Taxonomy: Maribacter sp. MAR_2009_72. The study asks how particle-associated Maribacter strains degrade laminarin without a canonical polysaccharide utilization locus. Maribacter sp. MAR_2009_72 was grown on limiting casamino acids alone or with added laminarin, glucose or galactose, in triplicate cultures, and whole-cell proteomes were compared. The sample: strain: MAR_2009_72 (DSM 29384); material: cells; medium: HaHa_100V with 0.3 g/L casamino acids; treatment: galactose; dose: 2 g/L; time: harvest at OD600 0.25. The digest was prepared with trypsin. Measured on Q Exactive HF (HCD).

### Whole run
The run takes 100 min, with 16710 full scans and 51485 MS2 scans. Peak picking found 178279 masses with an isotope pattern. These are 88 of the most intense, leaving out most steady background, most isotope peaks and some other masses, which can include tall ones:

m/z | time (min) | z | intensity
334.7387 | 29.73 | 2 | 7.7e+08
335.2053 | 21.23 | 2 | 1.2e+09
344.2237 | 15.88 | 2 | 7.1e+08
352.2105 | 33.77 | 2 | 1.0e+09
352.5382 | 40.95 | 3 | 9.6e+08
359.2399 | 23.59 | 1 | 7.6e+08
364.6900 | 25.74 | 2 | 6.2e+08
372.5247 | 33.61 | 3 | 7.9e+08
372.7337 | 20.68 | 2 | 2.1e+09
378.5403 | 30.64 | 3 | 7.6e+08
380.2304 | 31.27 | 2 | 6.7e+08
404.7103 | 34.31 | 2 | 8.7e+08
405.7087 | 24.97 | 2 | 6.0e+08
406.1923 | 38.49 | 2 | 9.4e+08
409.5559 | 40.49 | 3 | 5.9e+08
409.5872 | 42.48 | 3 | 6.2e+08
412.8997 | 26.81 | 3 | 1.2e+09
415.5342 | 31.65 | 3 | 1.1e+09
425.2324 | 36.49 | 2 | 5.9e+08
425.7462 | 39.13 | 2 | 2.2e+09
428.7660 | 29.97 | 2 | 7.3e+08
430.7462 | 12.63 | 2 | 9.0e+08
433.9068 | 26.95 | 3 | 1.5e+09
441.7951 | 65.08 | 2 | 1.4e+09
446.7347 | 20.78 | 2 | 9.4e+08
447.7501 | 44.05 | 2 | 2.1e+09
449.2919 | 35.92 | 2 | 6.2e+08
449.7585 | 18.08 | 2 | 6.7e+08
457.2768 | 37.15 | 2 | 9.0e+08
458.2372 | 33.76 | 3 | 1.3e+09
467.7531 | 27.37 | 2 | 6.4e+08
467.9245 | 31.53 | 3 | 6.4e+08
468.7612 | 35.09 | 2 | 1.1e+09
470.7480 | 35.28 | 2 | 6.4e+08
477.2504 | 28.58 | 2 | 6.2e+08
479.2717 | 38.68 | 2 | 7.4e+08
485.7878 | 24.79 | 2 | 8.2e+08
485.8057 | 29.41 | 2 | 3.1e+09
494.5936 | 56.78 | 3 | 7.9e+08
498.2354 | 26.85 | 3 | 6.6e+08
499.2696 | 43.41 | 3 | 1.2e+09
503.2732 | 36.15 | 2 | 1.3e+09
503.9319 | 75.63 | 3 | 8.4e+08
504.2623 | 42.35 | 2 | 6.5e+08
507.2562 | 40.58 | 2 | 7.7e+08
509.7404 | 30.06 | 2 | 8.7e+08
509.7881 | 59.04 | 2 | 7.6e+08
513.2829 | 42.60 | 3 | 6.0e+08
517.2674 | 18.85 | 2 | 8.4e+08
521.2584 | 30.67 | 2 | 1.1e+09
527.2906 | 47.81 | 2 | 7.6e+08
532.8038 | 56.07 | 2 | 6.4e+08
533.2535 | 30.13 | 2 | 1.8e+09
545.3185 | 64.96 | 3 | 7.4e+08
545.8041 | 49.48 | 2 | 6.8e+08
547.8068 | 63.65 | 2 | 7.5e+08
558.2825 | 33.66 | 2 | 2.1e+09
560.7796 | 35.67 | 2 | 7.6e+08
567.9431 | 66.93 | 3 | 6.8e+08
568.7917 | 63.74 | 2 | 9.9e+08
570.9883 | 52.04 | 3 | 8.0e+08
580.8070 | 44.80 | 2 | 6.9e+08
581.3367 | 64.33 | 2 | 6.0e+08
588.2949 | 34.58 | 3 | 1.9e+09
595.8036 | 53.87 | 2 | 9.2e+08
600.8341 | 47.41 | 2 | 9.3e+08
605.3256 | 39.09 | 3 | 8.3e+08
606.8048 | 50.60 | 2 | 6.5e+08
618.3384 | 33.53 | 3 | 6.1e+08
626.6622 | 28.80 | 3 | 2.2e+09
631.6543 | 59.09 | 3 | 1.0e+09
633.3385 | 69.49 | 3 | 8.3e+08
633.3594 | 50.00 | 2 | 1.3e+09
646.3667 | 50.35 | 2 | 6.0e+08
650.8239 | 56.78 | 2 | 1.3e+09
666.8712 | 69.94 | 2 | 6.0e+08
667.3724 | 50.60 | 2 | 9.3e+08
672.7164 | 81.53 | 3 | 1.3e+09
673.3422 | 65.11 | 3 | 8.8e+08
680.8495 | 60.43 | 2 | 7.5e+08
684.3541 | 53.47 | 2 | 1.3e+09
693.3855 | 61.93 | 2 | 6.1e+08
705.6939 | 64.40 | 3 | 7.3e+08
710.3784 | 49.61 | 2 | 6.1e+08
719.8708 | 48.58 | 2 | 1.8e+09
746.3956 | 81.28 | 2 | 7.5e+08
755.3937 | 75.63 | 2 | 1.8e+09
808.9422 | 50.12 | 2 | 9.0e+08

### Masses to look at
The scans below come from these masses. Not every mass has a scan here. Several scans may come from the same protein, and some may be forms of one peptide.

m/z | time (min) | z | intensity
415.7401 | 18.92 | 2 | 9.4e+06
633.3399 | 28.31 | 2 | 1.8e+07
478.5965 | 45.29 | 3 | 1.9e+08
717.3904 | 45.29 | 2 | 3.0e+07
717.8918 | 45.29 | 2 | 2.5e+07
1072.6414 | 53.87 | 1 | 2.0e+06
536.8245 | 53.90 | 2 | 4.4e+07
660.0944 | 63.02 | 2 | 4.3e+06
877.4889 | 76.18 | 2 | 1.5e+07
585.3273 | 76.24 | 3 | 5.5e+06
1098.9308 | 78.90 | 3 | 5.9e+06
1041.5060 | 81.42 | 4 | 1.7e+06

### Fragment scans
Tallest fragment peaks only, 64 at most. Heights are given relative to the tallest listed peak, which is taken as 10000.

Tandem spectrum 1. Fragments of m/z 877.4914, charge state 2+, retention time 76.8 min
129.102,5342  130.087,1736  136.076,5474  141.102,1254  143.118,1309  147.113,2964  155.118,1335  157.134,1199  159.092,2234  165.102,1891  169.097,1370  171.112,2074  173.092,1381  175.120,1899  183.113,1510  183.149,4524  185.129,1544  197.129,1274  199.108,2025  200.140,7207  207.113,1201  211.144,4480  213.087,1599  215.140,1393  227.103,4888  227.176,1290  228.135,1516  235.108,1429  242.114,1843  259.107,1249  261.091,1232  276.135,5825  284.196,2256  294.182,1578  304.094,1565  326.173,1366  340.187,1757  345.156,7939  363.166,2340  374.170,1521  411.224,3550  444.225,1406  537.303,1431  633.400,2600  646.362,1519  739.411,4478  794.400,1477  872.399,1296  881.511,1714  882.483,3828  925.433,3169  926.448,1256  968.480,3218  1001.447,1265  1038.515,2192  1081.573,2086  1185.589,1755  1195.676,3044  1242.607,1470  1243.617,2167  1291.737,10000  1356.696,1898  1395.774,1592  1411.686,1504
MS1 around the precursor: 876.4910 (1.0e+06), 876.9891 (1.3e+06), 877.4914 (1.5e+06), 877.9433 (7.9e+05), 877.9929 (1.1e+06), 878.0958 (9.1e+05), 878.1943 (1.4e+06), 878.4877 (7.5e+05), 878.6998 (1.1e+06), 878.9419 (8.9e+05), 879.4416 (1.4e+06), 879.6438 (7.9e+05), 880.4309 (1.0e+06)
Putative peptide: TASVSISNIFTPYLLK
ID confidence: fairly high, 85%
Close rivals: FQSVPLLNGFIYNIK picked at isotope +1 [very low, 10%]
The evidence is split between these peptides.
Ion assignments, assuming the first: 129.102 -> y1-H2O, 130.087 -> y1-NH3, 136.076 -> immonium Y, 147.113 -> y1, 173.092 -> b2, 242.114 -> b3-H2O, 633.400 -> y5, 646.362 -> y11-NH3++, 739.411 -> y13-NH3++, 881.511 -> y7, 1195.676 -> y10, 1291.737 -> y11-NH3, 1395.774 -> y12

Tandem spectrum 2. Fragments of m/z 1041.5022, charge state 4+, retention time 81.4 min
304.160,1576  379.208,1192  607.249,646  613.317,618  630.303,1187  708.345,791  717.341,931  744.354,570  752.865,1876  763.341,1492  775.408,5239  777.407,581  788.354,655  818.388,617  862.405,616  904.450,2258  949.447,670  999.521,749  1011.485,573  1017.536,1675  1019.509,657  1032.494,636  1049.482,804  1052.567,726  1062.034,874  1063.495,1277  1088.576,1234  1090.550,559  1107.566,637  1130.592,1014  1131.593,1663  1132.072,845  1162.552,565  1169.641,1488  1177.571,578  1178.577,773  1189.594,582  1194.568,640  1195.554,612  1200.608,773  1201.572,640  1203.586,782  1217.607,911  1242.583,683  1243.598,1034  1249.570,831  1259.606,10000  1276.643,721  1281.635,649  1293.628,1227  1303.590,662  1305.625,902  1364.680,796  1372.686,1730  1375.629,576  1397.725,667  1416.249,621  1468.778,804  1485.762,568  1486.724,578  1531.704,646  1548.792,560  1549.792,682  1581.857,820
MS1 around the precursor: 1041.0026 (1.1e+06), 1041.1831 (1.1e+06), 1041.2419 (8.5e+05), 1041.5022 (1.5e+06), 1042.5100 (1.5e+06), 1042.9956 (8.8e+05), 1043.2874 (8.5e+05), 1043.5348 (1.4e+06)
Putative peptide: LAGFETEVEFAPGRTDATQEMTDVEAFEALEPIADGFR picked at isotope +3
ID confidence: low, 55%
Close rivals: none found
Ion assignments: 379.208 -> y3, 744.354 -> b14-NH3++, 775.408 -> y7, 904.450 -> y8, 999.521 -> y9-H2O, 1017.536 -> y9, 1088.576 -> y10, 1194.568 -> b11, 1217.607 -> y11, 1364.680 -> y12, 1486.724 -> b14-H2O

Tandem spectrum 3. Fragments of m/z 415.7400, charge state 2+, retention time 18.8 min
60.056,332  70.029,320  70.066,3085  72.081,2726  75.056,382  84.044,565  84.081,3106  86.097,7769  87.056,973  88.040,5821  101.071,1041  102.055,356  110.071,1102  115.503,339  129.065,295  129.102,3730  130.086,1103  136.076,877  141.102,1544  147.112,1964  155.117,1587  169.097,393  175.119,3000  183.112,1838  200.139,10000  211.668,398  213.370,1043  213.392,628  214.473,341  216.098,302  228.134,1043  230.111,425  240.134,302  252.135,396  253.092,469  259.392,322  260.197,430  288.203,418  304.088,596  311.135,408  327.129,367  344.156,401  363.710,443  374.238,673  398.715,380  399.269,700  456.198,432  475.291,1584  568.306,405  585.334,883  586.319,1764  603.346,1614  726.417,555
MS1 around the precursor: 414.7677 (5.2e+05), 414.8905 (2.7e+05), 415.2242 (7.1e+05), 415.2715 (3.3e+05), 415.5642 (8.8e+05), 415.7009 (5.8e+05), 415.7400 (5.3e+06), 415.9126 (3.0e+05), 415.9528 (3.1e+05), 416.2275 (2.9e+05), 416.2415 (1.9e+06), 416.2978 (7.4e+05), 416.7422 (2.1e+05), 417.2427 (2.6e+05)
Putative peptide: NIQTNLK
ID confidence: fairly high, 90%
Close rivals: none found
Ion assignments: 84.044 -> immonium Q-NH3, 84.081 -> immonium K-NH3, 86.097 -> immonium L/I, 87.056 -> a1, 101.071 -> immonium Q, 129.102 -> y1-H2O, 130.086 -> y1-NH3, 147.112 -> y1, 200.139 -> a2, 216.098 -> int(TN), 228.134 -> b2, 230.111 -> int(QT), 260.197 -> y2, 344.156 -> int(QTN), 374.238 -> y3, 475.291 -> y4, 585.334 -> y5-H2O, 586.319 -> y5-NH3, 603.346 -> y5

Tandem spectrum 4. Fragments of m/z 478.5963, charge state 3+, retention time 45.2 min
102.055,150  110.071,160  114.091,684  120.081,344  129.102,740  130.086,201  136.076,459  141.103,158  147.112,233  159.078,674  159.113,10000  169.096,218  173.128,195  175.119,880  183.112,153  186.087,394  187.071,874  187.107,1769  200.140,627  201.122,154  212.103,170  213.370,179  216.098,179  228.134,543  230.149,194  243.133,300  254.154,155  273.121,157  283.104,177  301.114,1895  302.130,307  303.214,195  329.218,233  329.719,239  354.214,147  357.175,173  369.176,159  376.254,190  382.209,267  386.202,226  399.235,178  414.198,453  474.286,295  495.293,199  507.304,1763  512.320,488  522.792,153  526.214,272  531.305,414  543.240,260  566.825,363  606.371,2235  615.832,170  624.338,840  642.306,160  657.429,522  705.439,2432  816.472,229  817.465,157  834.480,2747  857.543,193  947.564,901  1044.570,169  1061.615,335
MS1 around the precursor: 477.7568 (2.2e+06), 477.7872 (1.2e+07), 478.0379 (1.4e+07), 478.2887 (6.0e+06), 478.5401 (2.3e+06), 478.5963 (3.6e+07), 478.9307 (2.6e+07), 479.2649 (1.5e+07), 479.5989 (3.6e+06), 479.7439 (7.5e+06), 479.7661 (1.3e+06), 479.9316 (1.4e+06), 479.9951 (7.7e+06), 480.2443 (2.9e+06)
Putative peptide: SVDANLEVVGFKR
ID confidence: high, 99%
Close rivals: none found
Ion assignments: 102.055 -> immonium E, 120.081 -> immonium F, 159.078 -> int(DA-CO), 159.113 -> a2, 169.096 -> b2-H2O, 175.119 -> y1, 186.087 -> int(AN), 187.071 -> int(DA), 187.107 -> b2, 200.140 -> int(NL-CO), 228.134 -> int(NL), 243.133 -> int(LE), 254.154 -> y4++, 301.114 -> int(DAN), 303.214 -> y2, 357.175 -> int(NLE), 414.198 -> int(DANL), 474.286 -> y8++, 507.304 -> y4, 522.792 -> y9-NH3++, 531.305 -> y9++, 566.825 -> y10++, 606.371 -> y5, 615.832 -> y11-NH3++, 624.338 -> y11++, 705.439 -> y6, 816.472 -> y7-H2O, 834.480 -> y7, 947.564 -> y8, 1061.615 -> y9
Probable second peptide in the scan: KGVNLPNTNISLPALTKK, charge 4, m/z 477.79; its peaks: 147.112 -> y1, 376.254 -> y3, 399.235 -> b4, 512.320 -> b5, 657.429 -> y6, 857.543 -> y8

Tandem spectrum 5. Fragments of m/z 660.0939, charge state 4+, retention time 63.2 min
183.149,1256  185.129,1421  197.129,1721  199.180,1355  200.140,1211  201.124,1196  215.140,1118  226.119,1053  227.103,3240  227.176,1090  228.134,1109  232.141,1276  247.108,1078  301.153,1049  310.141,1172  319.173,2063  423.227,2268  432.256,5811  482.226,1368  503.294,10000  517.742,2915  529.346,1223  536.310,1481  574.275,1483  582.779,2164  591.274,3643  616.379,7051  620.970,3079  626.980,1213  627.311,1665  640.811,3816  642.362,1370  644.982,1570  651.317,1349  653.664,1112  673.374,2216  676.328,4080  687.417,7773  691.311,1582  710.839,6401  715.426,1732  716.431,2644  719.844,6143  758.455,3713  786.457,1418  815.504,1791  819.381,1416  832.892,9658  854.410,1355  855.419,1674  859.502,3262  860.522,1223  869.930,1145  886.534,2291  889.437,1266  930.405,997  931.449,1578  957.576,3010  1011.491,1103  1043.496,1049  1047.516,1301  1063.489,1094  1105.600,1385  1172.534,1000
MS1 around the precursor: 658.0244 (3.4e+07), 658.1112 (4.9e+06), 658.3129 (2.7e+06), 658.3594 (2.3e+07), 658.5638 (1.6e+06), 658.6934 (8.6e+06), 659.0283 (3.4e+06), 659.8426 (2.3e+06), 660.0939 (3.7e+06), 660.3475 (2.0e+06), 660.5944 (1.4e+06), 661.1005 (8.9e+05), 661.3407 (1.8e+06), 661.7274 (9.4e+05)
Putative peptide: not identified

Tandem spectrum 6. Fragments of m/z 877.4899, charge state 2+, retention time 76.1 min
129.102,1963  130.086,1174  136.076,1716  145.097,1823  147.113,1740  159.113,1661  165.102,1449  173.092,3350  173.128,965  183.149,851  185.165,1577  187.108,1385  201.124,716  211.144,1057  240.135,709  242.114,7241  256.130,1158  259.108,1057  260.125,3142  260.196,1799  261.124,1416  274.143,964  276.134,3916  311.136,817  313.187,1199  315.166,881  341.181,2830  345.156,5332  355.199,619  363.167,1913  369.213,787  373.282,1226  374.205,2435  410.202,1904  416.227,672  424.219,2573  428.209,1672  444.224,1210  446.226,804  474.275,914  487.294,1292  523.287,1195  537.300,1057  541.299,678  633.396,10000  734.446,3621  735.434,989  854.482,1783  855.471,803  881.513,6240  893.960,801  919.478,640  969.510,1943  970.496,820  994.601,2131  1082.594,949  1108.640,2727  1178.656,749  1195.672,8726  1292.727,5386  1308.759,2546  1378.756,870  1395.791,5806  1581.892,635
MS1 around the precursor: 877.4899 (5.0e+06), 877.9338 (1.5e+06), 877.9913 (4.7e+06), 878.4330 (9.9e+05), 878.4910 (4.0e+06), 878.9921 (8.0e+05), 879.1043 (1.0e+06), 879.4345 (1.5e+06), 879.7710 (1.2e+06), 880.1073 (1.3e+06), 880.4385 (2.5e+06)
Same precursor as scan 1. The peaks in common include that scan's b2, y1, y5, y7, y10 and y12.
Putative peptide: TASVSISNIFTPYLLK
ID confidence: high, 99%
Close rivals: none found
Ion assignments: 129.102 -> y1-H2O, 130.086 -> y1-NH3, 136.076 -> immonium Y, 145.097 -> a2, 147.113 -> y1, 159.113 -> int(SV-CO), 173.092 -> b2, 173.128 -> int(SI-CO), 187.108 -> int(SV), 201.124 -> int(SI), 242.114 -> b3-H2O, 260.125 -> b3, 260.196 -> y2, 261.124 -> int(PY), 315.166 -> int(ISN), 341.181 -> b4-H2O, 373.282 -> y3, 374.205 -> int(PYL), 428.209 -> b5-H2O, 446.226 -> b5, 487.294 -> int(PYLL), 541.299 -> b6-H2O, 633.396 -> y5, 734.446 -> y6, 881.513 -> y7, 994.601 -> y8, 1108.640 -> y9, 1178.656 -> y10-NH3, 1195.672 -> y10, 1308.759 -> y11, 1378.756 -> y12-NH3, 1395.791 -> y12, 1581.892 -> y14

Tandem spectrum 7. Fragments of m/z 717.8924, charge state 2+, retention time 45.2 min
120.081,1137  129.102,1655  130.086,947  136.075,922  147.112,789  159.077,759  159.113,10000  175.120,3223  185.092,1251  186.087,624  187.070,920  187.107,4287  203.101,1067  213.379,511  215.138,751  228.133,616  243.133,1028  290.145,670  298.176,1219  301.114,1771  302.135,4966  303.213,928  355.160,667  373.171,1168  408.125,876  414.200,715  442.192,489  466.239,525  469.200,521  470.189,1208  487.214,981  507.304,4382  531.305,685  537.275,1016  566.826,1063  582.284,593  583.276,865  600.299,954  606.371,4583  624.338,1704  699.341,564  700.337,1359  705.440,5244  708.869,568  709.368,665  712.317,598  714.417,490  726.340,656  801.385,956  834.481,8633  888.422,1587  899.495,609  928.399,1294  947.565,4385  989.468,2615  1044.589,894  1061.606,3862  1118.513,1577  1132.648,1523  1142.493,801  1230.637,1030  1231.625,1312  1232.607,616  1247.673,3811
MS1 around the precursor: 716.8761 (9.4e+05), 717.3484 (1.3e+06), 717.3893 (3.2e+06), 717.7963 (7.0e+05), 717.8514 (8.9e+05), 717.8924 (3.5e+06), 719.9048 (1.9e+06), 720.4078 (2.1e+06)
Putative peptide: SVDANLEVVGFKR picked at isotope +1
ID confidence: high, 99%
Close rivals: none found
Ion assignments: 120.081 -> immonium F, 159.077 -> int(DA-CO), 159.113 -> a2, 175.120 -> y1, 186.087 -> int(AN), 187.070 -> int(DA), 187.107 -> b2, 215.138 -> int(LE-CO), 228.133 -> int(NL), 243.133 -> int(LE), 301.114 -> int(DAN), 302.135 -> b3, 303.213 -> y2, 355.160 -> b4-H2O, 373.171 -> b4, 414.200 -> int(DANL), 469.200 -> b5-H2O, 470.189 -> b5-NH3, 487.214 -> b5, 507.304 -> y4, 531.305 -> y9++, 566.826 -> y10++, 582.284 -> b6-H2O, 583.276 -> b6-NH3, 600.299 -> b6, 606.371 -> y5, 624.338 -> y11++, 705.440 -> y6, 712.317 -> b7-NH3, 834.481 -> y7, 947.565 -> y8, 1044.589 -> y9-NH3, 1061.606 -> y9, 1132.648 -> y10, 1230.637 -> y11-NH3, 1247.673 -> y11

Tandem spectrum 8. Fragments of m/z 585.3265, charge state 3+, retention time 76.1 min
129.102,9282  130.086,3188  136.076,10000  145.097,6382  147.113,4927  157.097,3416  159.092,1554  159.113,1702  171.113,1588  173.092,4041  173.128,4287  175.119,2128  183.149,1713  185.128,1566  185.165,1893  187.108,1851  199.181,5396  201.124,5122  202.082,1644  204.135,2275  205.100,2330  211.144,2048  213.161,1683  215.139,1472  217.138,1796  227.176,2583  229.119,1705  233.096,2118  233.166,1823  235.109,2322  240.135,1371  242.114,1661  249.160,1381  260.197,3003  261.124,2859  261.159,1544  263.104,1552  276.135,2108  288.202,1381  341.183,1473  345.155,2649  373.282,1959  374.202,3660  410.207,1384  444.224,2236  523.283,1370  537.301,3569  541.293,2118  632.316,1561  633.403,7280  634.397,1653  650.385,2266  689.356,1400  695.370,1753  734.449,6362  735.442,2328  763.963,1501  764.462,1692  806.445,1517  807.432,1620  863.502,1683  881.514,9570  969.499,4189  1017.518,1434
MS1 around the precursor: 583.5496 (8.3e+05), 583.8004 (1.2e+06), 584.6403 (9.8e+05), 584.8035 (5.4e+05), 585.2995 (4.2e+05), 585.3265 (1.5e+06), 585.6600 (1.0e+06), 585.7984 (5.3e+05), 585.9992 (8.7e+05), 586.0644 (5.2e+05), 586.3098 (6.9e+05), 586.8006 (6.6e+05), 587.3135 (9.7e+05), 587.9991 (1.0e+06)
Same neutral mass as scan 6, in a different charge state and at about the same time. The peaks in common include that scan's b2, y1, y2, y3, y5, y6 and y7.
Putative peptide: TASVSISNIFTPYLLK
ID confidence: fairly high, 90%
Close rivals: none found
Ion assignments: 129.102 -> y1-H2O, 130.086 -> y1-NH3, 136.076 -> immonium Y, 145.097 -> a2, 147.113 -> y1, 173.092 -> b2, 242.114 -> b3-H2O, 260.197 -> y2, 341.183 -> b4-H2O, 373.282 -> y3, 541.293 -> b6-H2O, 633.403 -> y5, 734.449 -> y6, 863.502 -> y7-H2O, 881.514 -> y7

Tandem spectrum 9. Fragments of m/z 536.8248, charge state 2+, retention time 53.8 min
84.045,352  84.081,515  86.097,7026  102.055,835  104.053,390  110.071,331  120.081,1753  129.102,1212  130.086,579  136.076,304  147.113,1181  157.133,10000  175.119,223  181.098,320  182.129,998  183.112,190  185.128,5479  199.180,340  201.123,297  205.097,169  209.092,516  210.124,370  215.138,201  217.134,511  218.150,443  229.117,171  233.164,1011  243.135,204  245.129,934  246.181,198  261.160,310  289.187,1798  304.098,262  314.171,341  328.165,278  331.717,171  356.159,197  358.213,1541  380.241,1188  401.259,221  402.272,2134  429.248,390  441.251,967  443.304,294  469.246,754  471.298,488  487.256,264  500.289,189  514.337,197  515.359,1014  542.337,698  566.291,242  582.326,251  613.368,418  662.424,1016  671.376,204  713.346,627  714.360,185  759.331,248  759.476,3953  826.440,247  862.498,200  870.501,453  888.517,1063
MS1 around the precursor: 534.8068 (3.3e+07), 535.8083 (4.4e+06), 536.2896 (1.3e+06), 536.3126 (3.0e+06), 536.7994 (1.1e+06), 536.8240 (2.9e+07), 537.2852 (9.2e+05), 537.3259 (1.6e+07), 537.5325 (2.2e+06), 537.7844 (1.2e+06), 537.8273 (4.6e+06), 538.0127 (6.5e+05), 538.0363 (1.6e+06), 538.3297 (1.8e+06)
Putative peptide: AIEPFIIAAK
ID confidence: high, 99%
Close rivals: none found
Ion assignments: 84.045 -> immonium E-H2O, 84.081 -> immonium K-NH3, 86.097 -> immonium L/I, 102.055 -> immonium E, 120.081 -> immonium F, 129.102 -> y1-H2O, 130.086 -> y1-NH3, 147.113 -> y1, 157.133 -> a2, 185.128 -> b2, 201.123 -> y2-NH3, 215.138 -> int(IE-CO), 217.134 -> int(PF-CO), 218.150 -> y2, 233.164 -> int(FI-CO), 243.135 -> int(IE), 245.129 -> int(PF), 261.160 -> int(FI), 289.187 -> y3, 314.171 -> b3, 331.717 -> y6++, 358.213 -> int(PFI), 380.241 -> y7++, 402.272 -> y4, 471.298 -> int(PFII), 487.256 -> int(IEPF), 515.359 -> y5, 542.337 -> int(PFIIA), 613.368 -> int(PFIIAA), 662.424 -> y6, 671.376 -> b6, 759.476 -> y7, 870.501 -> y8-H2O, 888.517 -> y8

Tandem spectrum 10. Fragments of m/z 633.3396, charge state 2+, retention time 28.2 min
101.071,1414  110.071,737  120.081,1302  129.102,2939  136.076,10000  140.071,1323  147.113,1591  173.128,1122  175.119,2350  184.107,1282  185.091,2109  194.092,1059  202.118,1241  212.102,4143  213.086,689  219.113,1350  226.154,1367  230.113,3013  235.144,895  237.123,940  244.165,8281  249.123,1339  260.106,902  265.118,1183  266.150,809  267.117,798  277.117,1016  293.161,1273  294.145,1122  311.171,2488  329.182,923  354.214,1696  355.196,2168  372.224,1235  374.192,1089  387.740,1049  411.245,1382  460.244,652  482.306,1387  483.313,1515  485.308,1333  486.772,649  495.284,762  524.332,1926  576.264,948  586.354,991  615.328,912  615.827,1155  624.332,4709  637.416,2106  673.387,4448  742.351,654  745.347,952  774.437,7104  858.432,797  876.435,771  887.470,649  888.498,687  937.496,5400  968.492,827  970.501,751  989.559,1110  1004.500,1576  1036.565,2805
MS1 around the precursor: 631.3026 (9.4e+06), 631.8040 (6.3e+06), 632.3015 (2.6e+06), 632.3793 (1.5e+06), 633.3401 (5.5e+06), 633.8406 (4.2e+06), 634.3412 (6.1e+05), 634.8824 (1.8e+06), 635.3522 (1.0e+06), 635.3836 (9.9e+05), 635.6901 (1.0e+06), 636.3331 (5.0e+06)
Putative peptide: QTVYTSTIQPK
ID confidence: high, 99%
Close rivals: none found
Ion assignments: 101.071 -> a1, 129.102 -> y1-H2O, 136.076 -> immonium Y, 147.113 -> y1, 202.118 -> a2, 212.102 -> b2-H2O, 213.086 -> b2-NH3, 226.154 -> y2-H2O, 230.113 -> b2, 237.123 -> int(YT-CO), 244.165 -> y2, 265.118 -> int(YT), 311.171 -> b3-H2O, 329.182 -> b3, 354.214 -> y3-H2O, 355.196 -> y3-NH3, 372.224 -> y3, 460.244 -> y8-H2O++, 485.308 -> y4, 576.264 -> b5-NH3, 586.354 -> y5, 624.332 -> p-H2O++, 673.387 -> y6, 774.437 -> y7, 937.496 -> y8, 1004.500 -> b9-H2O, 1036.565 -> y9

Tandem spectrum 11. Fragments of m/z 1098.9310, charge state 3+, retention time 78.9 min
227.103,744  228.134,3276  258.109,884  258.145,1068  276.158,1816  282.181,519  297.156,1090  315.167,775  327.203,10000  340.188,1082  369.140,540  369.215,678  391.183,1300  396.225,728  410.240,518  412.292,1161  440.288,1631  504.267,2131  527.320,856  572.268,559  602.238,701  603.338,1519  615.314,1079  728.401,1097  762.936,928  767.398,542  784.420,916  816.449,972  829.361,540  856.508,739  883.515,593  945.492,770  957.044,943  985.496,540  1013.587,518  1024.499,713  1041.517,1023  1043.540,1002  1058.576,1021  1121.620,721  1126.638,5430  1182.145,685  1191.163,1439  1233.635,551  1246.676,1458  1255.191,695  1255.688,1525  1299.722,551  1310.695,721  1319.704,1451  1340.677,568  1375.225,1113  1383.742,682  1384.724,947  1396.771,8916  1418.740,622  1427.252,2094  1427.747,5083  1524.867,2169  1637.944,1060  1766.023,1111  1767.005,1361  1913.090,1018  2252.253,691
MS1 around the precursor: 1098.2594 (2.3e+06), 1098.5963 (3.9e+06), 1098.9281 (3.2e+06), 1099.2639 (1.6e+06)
Putative peptide: VINLSQEQEPEIFGAIKPGAILENVVLDEK picked at isotope +2
ID confidence: high, 99%
Close rivals: none found
Ion assignments: 227.103 -> int(EP), 228.134 -> int(IN), 258.109 -> int(QE), 258.145 -> y2-H2O, 276.158 -> y2, 297.156 -> int(NLS-H2O), 315.167 -> int(NLS), 327.203 -> b3, 340.188 -> int(PEI), 391.183 -> y3, 412.292 -> a4, 440.288 -> b4, 504.267 -> y4, 527.320 -> b5, 603.338 -> y5, 615.314 -> int(PEIFGA), 762.936 -> y14++, 767.398 -> b7-NH3, 784.420 -> b7, 816.449 -> y7, 883.515 -> y17++, 945.492 -> y8, 957.044 -> y18++, 1013.587 -> y19++, 1024.499 -> b9-NH3, 1041.517 -> b9, 1058.576 -> y9, 1126.638 -> y21++, 1182.145 -> y22-H2O++, 1191.163 -> y22++, 1246.676 -> y23-NH3++, 1255.191 -> y23++, 1255.688 -> y23++ isotope, 1299.722 -> y12, 1310.695 -> y24-H2O++, 1319.704 -> y24++, 1375.225 -> y25-NH3++, 1383.742 -> y25++, 1396.771 -> y13, 1418.740 -> y26-NH3++, 1427.252 -> y26++, 1427.747 -> y26++ isotope, 1524.867 -> y14, 1637.944 -> y15, 1766.023 -> y17, 1913.090 -> y18, 2252.253 -> y21

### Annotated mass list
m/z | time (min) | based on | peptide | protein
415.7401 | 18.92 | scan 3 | NIQTNLK | alanine dehydrogenase (A0A1H4RSF5)
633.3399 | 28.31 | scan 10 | QTVYTSTIQPK | alanine dehydrogenase (A0A1H4RSF5)
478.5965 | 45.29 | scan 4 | SVDANLEVVGFKR | -
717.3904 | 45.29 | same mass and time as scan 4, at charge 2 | SVDANLEVVGFKR | -
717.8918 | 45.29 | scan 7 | SVDANLEVVGFKR picked at isotope +1 | -
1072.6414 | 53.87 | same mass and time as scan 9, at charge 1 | AIEPFIIAAK | -
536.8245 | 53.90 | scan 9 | AIEPFIIAAK | -
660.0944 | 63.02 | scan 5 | not assigned | -
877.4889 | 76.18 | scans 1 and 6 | TASVSISNIFTPYLLK | alanine dehydrogenase (A0A1H4RSF5)
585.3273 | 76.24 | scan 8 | TASVSISNIFTPYLLK | alanine dehydrogenase (A0A1H4RSF5)
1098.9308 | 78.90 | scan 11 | VINLSQEQEPEIFGAIKPGAILENVVLDEK picked at isotope +2 | -
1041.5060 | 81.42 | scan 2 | LAGFETEVEFAPGRTDATQEMTDVEAFEALEPIADGFR picked at isotope +3 (uncertain) | -

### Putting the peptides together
- Scans 1, 3, 6, 8 and 10: 3 peptides of alanine dehydrogenase (SAMN05192540_2950, A0A1H4RSF5, Maribacter dokdonensis). These scans cover residues 234-251 and 335-350 of its 399 residues.